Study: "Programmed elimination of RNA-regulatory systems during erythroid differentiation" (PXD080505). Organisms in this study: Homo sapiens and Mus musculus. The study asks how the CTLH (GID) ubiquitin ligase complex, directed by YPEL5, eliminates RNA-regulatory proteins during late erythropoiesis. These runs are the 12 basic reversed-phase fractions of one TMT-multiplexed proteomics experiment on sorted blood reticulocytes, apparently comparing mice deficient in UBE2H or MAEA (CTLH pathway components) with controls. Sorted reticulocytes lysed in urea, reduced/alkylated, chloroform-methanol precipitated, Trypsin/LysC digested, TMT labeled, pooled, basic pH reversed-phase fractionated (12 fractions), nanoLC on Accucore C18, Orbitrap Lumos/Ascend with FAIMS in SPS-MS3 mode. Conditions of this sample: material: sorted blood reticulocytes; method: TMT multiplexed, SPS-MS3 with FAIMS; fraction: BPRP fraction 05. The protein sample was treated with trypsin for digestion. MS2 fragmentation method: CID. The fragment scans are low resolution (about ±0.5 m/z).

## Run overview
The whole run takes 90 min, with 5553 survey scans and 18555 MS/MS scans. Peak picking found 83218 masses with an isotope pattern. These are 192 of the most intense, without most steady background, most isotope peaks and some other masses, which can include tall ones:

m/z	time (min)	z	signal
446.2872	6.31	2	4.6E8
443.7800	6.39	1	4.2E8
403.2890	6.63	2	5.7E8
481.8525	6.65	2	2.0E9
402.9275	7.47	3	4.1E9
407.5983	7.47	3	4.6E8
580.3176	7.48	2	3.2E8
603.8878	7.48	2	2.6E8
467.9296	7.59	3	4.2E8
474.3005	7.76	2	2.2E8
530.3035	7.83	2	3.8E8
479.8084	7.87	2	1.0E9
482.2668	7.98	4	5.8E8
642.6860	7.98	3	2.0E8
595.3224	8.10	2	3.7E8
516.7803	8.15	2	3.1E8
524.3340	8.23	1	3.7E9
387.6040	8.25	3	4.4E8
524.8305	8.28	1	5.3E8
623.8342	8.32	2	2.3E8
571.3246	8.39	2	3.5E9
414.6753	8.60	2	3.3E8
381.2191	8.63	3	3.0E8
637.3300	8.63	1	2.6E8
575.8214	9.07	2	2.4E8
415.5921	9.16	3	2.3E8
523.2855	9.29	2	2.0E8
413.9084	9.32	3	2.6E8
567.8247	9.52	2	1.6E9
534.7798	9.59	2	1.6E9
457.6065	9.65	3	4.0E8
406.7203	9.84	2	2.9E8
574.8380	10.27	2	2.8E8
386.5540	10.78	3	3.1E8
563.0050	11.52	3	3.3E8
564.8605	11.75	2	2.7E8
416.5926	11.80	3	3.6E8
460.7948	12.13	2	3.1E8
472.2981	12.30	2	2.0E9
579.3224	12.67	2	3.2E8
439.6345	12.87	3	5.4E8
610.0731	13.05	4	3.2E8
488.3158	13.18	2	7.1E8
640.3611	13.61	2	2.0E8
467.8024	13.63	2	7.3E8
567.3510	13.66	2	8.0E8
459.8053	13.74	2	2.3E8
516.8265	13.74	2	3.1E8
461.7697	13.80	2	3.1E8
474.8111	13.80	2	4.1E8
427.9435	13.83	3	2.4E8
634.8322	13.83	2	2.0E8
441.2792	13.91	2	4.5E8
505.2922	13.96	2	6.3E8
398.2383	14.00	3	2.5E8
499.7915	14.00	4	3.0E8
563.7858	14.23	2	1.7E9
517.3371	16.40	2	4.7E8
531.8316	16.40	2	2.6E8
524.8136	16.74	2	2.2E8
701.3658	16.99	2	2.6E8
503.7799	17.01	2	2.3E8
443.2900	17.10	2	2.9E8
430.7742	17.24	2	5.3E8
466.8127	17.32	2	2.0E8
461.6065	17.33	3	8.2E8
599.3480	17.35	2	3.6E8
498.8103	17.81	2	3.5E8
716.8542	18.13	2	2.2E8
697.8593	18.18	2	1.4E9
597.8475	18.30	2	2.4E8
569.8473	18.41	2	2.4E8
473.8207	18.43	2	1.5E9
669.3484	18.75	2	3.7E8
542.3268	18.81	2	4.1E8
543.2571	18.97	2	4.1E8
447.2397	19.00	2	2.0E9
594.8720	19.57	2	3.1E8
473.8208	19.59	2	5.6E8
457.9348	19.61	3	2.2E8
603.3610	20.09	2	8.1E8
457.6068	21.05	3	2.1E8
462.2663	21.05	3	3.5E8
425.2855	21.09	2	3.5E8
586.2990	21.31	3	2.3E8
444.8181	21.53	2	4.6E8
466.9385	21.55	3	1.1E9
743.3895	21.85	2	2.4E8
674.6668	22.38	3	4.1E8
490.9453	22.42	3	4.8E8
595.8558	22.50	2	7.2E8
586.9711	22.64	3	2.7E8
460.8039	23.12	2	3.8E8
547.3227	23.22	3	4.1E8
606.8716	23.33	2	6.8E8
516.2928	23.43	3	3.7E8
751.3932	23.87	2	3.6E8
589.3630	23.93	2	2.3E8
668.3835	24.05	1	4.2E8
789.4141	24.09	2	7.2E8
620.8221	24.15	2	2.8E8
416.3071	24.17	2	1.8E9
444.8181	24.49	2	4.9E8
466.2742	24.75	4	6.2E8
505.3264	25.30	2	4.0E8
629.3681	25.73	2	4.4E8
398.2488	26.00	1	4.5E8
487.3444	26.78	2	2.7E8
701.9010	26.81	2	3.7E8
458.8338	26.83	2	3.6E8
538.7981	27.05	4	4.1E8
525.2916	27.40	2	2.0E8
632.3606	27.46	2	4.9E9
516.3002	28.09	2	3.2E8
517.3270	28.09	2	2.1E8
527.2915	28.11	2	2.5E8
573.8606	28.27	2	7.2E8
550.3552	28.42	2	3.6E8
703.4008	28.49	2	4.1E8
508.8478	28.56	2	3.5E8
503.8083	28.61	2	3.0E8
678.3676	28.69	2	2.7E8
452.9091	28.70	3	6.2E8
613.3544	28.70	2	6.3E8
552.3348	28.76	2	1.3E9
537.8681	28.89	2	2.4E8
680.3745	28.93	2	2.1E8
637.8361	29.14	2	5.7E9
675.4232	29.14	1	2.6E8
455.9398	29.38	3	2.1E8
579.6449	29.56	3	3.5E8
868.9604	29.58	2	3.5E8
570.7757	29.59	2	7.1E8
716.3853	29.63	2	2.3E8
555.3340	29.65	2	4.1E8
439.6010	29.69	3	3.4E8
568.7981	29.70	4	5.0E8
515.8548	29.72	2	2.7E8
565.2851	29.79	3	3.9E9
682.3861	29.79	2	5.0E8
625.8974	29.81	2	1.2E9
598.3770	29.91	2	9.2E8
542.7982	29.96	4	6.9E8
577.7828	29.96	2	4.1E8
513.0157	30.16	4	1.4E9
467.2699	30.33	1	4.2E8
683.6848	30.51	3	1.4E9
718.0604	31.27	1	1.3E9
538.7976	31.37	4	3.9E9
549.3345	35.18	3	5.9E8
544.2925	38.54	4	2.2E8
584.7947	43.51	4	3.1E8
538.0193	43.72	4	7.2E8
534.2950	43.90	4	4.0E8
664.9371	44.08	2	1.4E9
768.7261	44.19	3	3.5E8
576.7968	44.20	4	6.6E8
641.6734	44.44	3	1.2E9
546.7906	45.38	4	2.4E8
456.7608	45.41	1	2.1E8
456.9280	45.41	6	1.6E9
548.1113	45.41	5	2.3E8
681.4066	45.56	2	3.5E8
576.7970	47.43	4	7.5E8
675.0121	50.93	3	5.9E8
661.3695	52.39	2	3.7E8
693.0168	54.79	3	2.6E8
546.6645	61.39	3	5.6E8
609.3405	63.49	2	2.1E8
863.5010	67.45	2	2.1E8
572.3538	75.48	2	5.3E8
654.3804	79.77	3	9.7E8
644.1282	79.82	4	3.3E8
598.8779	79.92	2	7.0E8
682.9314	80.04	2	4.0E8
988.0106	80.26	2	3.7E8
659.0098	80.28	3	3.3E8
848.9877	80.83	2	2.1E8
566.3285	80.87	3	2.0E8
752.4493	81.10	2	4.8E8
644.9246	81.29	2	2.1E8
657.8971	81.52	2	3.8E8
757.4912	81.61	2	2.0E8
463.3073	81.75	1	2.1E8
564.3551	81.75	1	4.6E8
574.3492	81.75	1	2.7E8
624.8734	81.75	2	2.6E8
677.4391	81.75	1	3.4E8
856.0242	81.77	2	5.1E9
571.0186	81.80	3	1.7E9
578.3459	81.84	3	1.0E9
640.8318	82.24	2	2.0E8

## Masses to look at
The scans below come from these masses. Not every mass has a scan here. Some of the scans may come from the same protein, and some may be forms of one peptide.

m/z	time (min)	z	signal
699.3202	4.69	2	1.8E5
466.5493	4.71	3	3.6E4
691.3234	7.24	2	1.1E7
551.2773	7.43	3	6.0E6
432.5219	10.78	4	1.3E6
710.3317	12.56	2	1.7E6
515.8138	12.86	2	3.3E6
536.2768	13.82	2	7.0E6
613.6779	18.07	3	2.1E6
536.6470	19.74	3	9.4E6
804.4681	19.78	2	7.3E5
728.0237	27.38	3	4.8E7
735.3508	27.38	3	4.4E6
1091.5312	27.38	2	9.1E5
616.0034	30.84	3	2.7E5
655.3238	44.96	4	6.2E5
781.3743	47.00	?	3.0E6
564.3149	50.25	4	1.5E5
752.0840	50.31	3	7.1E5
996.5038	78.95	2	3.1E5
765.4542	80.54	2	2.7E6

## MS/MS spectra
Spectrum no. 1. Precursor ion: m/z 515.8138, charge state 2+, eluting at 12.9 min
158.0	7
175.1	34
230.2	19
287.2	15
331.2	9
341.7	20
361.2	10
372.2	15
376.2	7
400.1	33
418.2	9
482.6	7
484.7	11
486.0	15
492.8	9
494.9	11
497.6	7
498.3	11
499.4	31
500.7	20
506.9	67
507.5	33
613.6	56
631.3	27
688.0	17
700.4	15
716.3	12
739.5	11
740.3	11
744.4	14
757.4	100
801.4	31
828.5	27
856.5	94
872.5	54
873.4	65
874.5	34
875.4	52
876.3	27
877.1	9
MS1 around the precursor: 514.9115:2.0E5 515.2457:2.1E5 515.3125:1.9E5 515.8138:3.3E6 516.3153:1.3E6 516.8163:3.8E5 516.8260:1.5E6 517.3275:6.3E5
Peak annotations: b6 = 757.4, b7 = 856.5, p-H2O++ = 506.9, y1 = 175.1, b2 = 400.1, b3 = 499.4, y6 = 631.3, b5 = 700.4, a2 = 372.2, b1 = 287.2, y7 = 744.4, y4 = 418.2, y3 = 331.2, y1-NH3 = 158.0
Peptide call: [TMT6plex]-GIVNSGVR 0.99

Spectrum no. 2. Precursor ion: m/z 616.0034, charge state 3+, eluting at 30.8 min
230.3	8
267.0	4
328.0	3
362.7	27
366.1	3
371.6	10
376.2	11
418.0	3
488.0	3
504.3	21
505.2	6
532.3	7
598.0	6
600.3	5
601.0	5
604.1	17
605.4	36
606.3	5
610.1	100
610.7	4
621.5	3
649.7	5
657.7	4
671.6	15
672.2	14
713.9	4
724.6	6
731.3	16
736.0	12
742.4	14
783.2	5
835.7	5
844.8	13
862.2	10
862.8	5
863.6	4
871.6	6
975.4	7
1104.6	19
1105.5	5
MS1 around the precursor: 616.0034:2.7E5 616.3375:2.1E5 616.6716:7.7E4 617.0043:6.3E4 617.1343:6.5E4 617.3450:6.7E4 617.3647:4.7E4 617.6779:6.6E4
Peak annotations: p-H2O+++ = 610.1, y3 = 605.4, y2 = 504.3, b7 = 1104.6, b4 = 731.3, b9++ = 672.2, y4 = 742.4, b10++ = 736.0, y1 = 376.2, y4++ = 371.6, b6 = 975.4, y5 = 871.6, y2 iso1 = 505.2, y3 iso1 = 606.3, b3 = 600.3, b7 iso1 = 1105.5, b8++ = 621.5
Peptide call: [TMT6plex]-EQIMMLEHTQK[TMT6plex] 0.99

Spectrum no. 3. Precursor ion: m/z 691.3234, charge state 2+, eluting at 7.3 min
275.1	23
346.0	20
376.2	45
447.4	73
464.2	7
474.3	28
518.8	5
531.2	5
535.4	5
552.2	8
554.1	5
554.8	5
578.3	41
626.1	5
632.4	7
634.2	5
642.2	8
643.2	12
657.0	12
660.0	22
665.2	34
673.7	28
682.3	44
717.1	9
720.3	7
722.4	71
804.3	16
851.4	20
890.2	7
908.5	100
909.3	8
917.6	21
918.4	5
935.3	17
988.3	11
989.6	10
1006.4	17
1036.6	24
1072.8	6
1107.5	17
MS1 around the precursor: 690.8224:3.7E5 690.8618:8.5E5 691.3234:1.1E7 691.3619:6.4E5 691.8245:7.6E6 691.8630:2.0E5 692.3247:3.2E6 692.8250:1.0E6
Peak annotations: y7 = 908.5, y2 = 447.4, y5 = 722.4, y1 = 376.2, p-H2O++ = 682.3, y3 = 578.3, y4 = 665.2, b4 = 474.3, y8 = 1036.6, b2 = 275.1, y6 = 851.4, b3 = 346.0, b10 = 1006.4, y9 = 1107.5, b9 = 935.3, b8 = 804.3, b6-NH3 = 643.2, b10-H2O = 988.3, b7 = 717.1, b6-H2O = 642.2, y7 iso1 = 909.3, y8++ = 518.8, y10++ = 634.2, y9++ = 554.1, b5 = 531.2
Peptide call: NC[Carbamidomethyl]AQGEGSMAK[TMT6plex] 0.99

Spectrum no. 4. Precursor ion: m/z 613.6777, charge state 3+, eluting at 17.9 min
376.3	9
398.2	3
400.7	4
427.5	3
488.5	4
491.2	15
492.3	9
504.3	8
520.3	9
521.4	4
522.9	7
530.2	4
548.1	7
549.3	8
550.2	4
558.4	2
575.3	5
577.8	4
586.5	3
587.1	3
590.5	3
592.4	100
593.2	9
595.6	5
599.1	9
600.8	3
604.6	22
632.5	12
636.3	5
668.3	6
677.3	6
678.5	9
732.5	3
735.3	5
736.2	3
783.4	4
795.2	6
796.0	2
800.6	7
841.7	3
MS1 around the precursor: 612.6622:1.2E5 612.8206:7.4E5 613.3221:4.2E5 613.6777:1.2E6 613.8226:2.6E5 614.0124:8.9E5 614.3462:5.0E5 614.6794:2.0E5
Peak annotations: b8++ = 604.6, y4 = 632.5, y1 = 376.3, y7++ = 520.3, y2 = 504.3, b7++ = 522.9, y3 = 575.3, b11++ = 732.5, b3 = 586.5
Peptide call: [TMT6plex]-RAEITPM[Oxidation]YGAQK[TMT6plex] 0.99

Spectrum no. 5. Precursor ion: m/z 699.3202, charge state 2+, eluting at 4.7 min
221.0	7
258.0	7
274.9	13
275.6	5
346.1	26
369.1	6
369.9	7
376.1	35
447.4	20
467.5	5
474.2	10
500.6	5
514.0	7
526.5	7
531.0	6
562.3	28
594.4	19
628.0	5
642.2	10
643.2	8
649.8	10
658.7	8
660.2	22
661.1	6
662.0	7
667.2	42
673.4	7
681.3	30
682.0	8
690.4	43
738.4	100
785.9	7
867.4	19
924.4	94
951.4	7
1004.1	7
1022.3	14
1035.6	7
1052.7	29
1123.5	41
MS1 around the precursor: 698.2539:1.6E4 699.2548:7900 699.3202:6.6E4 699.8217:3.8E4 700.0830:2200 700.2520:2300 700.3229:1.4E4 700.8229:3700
Compared with scan 3, the neutral mass is about 15.99 Da heavier. Shared peaks include that scan's b2, b3, b4, b5, y1 and y2. Shifted by that mass: scan 3's b9 to 951.4, b10 to 1022.3, y3 to 594.4, y4 to 681.3, y5 to 738.4.
Peak annotations: y5 = 738.4, y7 = 924.4, p-H2O++ = 690.4, y9 = 1123.5, y1 = 376.1, y4 = 681.3, y8 = 1052.7, y9++ = 562.3, b3 = 346.1, b6 = 660.2, y2 = 447.4, y3 = 594.4, y6 = 867.4, b10 = 1022.3, b2 = 274.9, b4 = 474.2, b6-H2O = 642.2, b2-NH3 = 258.0, y8-NH3 = 1035.6, y5++ = 369.9, b9 = 951.4, b6 iso1 = 661.1, b5 = 531.0
Peptide call: NC[Carbamidomethyl]AQGEGSM[Oxidation]AK[TMT6plex] 0.99

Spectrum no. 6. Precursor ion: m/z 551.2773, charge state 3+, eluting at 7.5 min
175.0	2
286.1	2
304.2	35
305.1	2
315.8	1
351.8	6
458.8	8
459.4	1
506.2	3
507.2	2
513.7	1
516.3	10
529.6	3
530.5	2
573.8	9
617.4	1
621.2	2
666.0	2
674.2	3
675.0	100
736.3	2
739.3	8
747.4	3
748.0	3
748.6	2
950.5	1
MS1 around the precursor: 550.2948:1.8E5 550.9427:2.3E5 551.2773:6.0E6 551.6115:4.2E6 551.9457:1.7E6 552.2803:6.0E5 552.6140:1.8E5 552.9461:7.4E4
Peak annotations: b8++ = 675.0, y2 = 304.2, b5++ = 516.3, b6++ = 573.8, b9++ = 739.3, b4++ = 458.8, b2++ = 351.8, y4 = 506.2, y2-H2O = 286.1, y5 = 621.2, y1 = 175.0, y6 = 736.3, y8 = 950.5
Peptide call: [TMT6plex]-K[TMT6plex]DVDDDSDER 0.99

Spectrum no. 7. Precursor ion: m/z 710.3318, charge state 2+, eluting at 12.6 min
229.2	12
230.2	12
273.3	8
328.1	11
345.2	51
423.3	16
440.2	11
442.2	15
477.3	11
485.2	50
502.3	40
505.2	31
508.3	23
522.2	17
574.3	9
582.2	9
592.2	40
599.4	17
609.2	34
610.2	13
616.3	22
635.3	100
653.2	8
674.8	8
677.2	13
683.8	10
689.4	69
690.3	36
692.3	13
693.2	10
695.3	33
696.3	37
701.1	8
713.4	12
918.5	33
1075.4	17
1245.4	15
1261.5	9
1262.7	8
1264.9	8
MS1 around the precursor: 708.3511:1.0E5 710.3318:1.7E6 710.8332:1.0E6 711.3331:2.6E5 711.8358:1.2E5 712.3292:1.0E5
Peak annotations: b1 = 345.2, y4-NH3 = 485.2, b3 = 592.2, y4 = 502.3, y6-NH3 = 696.3, b6 = 918.5, b2 = 505.2, y5 = 616.3, y9 = 1075.4, b9 = 1245.4, y6 = 713.4, a2 = 477.3, b3-H2O = 574.3, p-H2O++ = 701.1
Peptide call: [TMT6plex]-DC[Carbamidomethyl]SDPNPMVR 0.99

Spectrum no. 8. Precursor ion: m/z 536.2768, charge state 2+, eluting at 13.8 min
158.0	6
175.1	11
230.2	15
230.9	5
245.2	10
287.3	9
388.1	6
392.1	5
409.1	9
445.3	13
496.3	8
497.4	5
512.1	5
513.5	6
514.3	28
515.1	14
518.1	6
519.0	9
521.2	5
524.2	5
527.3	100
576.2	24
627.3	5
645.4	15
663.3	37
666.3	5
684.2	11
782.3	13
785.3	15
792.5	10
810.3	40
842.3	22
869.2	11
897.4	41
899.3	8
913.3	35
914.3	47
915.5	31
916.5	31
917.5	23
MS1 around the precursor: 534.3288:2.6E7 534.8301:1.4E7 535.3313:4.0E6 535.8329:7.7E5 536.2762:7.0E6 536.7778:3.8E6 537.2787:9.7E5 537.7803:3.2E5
Peak annotations: p-H2O++ = 527.3, b7 = 897.4, b6 = 810.3, b5 = 663.3, b4 = 576.2, b5-H2O = 645.4, y7 = 785.3, a6 = 782.3, b3 = 445.3, y1 = 175.1, y6 = 684.2, y2-NH3 = 245.2, b6-H2O = 792.5, b1 = 287.3, y3 = 409.1, y4 = 496.3, y1-NH3 = 158.0, b2 = 388.1, y6-H2O = 666.3, y3-NH3 = 392.1, y5 = 627.3
Peptide call: [TMT6plex]-GTGMSFSR 0.99

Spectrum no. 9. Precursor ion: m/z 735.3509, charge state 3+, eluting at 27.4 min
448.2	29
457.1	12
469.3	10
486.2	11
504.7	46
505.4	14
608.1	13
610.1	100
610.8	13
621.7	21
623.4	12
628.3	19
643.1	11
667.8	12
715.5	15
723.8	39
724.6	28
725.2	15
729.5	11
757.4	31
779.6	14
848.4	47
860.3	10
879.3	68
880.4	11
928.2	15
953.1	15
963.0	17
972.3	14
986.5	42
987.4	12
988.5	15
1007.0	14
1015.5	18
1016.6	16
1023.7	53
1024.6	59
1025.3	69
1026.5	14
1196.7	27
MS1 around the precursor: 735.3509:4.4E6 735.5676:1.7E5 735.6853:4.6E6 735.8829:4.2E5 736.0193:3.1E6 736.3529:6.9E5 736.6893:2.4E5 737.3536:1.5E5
Peak annotations: no assignments
Peptide call: unassigned

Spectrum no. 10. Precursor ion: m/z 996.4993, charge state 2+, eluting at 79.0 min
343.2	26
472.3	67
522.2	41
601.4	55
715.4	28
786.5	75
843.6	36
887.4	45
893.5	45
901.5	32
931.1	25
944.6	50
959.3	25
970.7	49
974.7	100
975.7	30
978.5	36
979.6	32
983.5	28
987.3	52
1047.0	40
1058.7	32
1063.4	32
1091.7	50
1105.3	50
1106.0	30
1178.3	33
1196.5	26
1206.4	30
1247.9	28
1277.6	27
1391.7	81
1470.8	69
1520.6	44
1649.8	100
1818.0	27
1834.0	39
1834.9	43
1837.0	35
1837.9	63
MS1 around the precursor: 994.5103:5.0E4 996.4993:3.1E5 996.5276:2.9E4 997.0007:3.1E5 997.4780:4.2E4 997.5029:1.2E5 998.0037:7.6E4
Peak annotations: y14 = 1649.8, y12 = 1391.7, b5 = 786.5, b11 = 1470.8, b2 = 472.3, b3 = 601.4, p-H2O++ = 987.3, y9 = 1105.3, b7 = 944.6, b8 = 1091.7, b6 = 887.4, y13 = 1520.6, y4 = 522.2, y7 = 901.5, y10 = 1206.4, b4 = 715.4, y11 = 1277.6, b14 = 1818.0, b1 = 343.2
Peptide call: [TMT6plex]-IEENATGFSYESLFR 0.99

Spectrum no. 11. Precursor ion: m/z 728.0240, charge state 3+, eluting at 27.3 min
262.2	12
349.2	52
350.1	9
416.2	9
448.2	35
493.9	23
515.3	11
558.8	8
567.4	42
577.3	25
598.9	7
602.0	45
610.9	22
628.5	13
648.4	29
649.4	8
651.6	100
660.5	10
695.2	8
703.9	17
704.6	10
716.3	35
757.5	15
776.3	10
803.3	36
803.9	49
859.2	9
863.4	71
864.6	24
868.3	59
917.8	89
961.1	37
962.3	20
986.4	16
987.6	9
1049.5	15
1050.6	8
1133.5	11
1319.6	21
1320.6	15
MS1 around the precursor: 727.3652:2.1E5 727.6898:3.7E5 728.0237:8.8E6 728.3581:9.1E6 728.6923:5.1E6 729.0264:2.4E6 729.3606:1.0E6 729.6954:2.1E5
Peak annotations: b11-H2O++ = 651.6, b16++ = 917.8, y8 = 863.4, b15++ = 868.3, y3 = 349.2, b10-H2O++ = 602.0, b9++ = 567.4, b17++ = 961.1, b14++ = 803.3, y4 = 448.2, y6 = 648.4, y5 = 577.3, y8 iso1 = 864.6, b8++ = 493.9, b10++ = 610.9, b11 = 1319.6, b12++ = 703.9, b8 = 986.4, b11 iso1 = 1320.6, y10 = 1049.5, b6 = 757.5, b5 = 628.5, y2 = 262.2, b9 = 1133.5, b11++ = 660.5, y7 = 776.3, y3 iso1 = 350.1, b15-H2O++ = 859.2, b8 iso1 = 987.6, y10 iso1 = 1050.6, y6 iso1 = 649.4, y11++ = 598.9
Peptide call: [TMT6plex]-AANAAENDFSVSQAEVSSR 0.99

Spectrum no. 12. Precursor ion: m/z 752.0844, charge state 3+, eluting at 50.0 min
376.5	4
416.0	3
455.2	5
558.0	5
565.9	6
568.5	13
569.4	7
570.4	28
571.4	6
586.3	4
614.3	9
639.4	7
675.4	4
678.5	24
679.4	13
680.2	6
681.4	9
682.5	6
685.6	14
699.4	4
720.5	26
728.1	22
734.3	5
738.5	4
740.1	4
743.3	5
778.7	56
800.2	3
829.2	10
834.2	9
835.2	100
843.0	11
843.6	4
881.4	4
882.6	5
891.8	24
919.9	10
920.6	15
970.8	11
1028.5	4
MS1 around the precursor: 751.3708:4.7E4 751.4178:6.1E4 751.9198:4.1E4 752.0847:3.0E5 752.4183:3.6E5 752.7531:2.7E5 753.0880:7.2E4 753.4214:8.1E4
Peak annotations: y13++ = 835.2, y12++ = 778.7, y3 = 570.4, y10++ = 678.5, y14++ or b17++ = 891.8, y11++ = 728.1, y17+++ = 685.6, y16++ = 970.8, b16++ = 843.0, y15++ = 919.9, y9++ = 614.3, b16-H2O++ = 834.2, b13++ or b7-H2O = 681.4, b7 = 699.4, b6 = 586.3
Peptide call: SLNTGIITVQNYGSHVPPK[TMT6plex] 0.99

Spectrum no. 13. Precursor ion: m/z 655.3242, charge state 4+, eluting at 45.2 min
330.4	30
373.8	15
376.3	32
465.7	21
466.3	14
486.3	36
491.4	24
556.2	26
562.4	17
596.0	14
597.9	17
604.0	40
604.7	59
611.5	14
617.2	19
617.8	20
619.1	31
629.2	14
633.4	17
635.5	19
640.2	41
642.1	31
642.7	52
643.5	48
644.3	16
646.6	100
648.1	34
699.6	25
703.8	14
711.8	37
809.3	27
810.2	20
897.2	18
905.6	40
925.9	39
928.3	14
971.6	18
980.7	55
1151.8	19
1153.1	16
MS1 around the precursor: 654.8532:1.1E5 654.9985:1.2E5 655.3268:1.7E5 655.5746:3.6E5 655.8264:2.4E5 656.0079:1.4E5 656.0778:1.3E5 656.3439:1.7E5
Peak annotations: b16++ = 980.7, y11++ = 642.7, y15++ = 905.6, b2 = 486.3, y1 = 376.3, y4++ or a1 = 330.4, b5 = 809.3, y12++ = 699.6, y2 = 491.4, b16-H2O++ = 971.6, y3 = 562.4, y5++ = 373.8, b8++ = 611.5
Peptide call: [TMT6plex]-QQPPEPEWIGDGEGTSPADK[TMT6plex] and a sodium ion in place of a proton (+21.982 Da), position not fixed by the fragments 0.40

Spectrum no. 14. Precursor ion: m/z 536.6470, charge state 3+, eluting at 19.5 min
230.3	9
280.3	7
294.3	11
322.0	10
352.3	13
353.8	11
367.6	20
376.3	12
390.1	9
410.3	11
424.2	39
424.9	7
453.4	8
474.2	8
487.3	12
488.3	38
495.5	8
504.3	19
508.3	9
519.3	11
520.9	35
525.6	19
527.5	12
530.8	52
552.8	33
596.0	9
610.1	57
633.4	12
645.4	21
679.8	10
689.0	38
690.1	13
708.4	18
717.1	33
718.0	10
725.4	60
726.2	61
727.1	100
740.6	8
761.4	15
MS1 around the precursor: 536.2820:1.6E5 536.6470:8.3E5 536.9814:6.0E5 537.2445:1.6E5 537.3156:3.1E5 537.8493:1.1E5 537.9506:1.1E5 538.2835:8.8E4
Peak annotations: b6++ = 610.1, p-H2O+++ = 530.8, b3++ = 424.2, b8++ = 689.0, b4++ = 488.3, b5++ = 552.8, b7++ = 645.4, y5 = 504.3, b9-H2O++ = 708.4, y7 = 761.4, y6 = 633.4, b1++ = 294.3, y4 = 390.1
Peptide call: [TMT6plex]-K[TMT6plex]FLQENASGR 0.99

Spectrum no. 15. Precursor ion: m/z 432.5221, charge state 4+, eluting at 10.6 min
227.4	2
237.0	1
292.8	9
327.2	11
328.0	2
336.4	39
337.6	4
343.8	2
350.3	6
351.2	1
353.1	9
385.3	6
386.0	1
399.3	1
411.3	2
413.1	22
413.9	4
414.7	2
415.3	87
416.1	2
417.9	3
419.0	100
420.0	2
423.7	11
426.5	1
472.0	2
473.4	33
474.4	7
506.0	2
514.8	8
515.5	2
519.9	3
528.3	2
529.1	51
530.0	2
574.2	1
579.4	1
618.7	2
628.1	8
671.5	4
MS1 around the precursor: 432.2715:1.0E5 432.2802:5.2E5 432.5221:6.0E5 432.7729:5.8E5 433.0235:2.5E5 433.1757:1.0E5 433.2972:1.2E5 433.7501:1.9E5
Peak annotations: y7+++ = 419.0, b5++ = 529.1, y4++ = 336.4, b2 = 473.4, y7-H2O+++ = 413.1, y4-H2O++ = 327.2, b5+++ = 353.1, y7++ = 628.1, y5++ = 514.8, b2 iso1 = 474.4, b4++ = 350.3, y4 = 671.5
Peptide call: DK[TMT6plex]PEK[TMT6plex]PPTK[TMT6plex] 0.99

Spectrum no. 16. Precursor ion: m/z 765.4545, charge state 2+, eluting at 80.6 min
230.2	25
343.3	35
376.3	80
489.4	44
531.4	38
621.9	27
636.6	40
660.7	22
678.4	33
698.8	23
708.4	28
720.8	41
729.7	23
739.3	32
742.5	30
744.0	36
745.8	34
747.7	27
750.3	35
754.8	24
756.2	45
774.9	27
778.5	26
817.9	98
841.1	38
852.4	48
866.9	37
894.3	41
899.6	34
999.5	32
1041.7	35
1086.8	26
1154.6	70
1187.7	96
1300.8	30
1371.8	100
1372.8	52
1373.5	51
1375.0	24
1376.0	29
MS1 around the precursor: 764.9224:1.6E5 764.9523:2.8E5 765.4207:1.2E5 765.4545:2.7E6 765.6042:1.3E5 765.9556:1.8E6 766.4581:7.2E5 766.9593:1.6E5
Peak annotations: y8 = 1187.7, y1 = 376.3, b8 = 1154.6, y5 = 852.4, p-H2O++ = 756.2, y2 = 489.4, b6 = 894.3, y3 = 636.6, b3 = 531.4, b7 = 1041.7, b1 = 343.3, b4 = 678.4, y6 = 999.5, y7 = 1086.8
Peptide call: [TMT6plex]-ITSFSEFIK[TMT6plex] 0.99

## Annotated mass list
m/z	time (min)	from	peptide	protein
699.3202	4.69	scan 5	NC[Carbamidomethyl]AQGEGSM[Oxidation]AK[TMT6plex]	Ube2o
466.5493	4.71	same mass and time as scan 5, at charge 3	NC[Carbamidomethyl]AQGEGSM[Oxidation]AK[TMT6plex]	Ube2o
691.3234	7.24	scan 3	NC[Carbamidomethyl]AQGEGSMAK[TMT6plex]	Ube2o
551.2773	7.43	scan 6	[TMT6plex]-K[TMT6plex]DVDDDSDER	Abcf1
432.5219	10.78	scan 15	DK[TMT6plex]PEK[TMT6plex]PPTK[TMT6plex]	Cast
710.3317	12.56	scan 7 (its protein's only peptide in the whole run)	[TMT6plex]-DC[Carbamidomethyl]SDPNPMVR	Ap4b1 (rests on one peptide)
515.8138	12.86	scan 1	[TMT6plex]-GIVNSGVR	Psmd2
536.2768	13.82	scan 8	[TMT6plex]-GTGMSFSR	Rnf123
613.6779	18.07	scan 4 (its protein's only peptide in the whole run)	[TMT6plex]-RAEITPM[Oxidation]YGAQK[TMT6plex]	Ghitm (rests on one peptide)
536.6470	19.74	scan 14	[TMT6plex]-K[TMT6plex]FLQENASGR	Rnf123
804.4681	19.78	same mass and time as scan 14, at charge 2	[TMT6plex]-K[TMT6plex]FLQENASGR	Rnf123
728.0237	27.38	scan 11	[TMT6plex]-AANAAENDFSVSQAEVSSR	Abcf1
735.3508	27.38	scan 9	unlabelled	-
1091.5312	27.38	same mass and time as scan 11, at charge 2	[TMT6plex]-AANAAENDFSVSQAEVSSR	Abcf1
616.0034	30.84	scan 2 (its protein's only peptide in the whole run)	[TMT6plex]-EQIMMLEHTQK[TMT6plex]	GBP6 (rests on one peptide)
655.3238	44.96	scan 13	[TMT6plex]-QQPPEPEWIGDGEGTSPADK[TMT6plex] and a sodium ion in place of a proton (+21.982 Da), position not fixed by the fragments (only a guess)	Abcf1, if the peptide is right
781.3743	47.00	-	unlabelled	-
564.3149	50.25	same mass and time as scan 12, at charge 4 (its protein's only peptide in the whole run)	SLNTGIITVQNYGSHVPPK[TMT6plex]	Adam10 (rests on one peptide)
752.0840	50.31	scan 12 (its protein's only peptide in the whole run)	SLNTGIITVQNYGSHVPPK[TMT6plex]	Adam10 (rests on one peptide)
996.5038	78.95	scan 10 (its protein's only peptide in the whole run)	[TMT6plex]-IEENATGFSYESLFR	Mitd1 (rests on one peptide)
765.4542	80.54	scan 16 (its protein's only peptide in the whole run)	[TMT6plex]-ITSFSEFIK[TMT6plex]	Gvin1 (rests on one peptide)

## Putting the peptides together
- Scans 6 and 11: 2 peptides of ATP-binding cassette sub-family F member 1 (Abcf1, Q6P542). These scans cover residues 84-93 and 268-286 of its 837 residues. Scan 13 may belong here too.
- Scans 8 and 14: 2 peptides of E3 ubiquitin-protein ligase RNF123 (Rnf123, Q5XPI3). These scans cover residues 5-12 and 533-542 of its 1314 residues.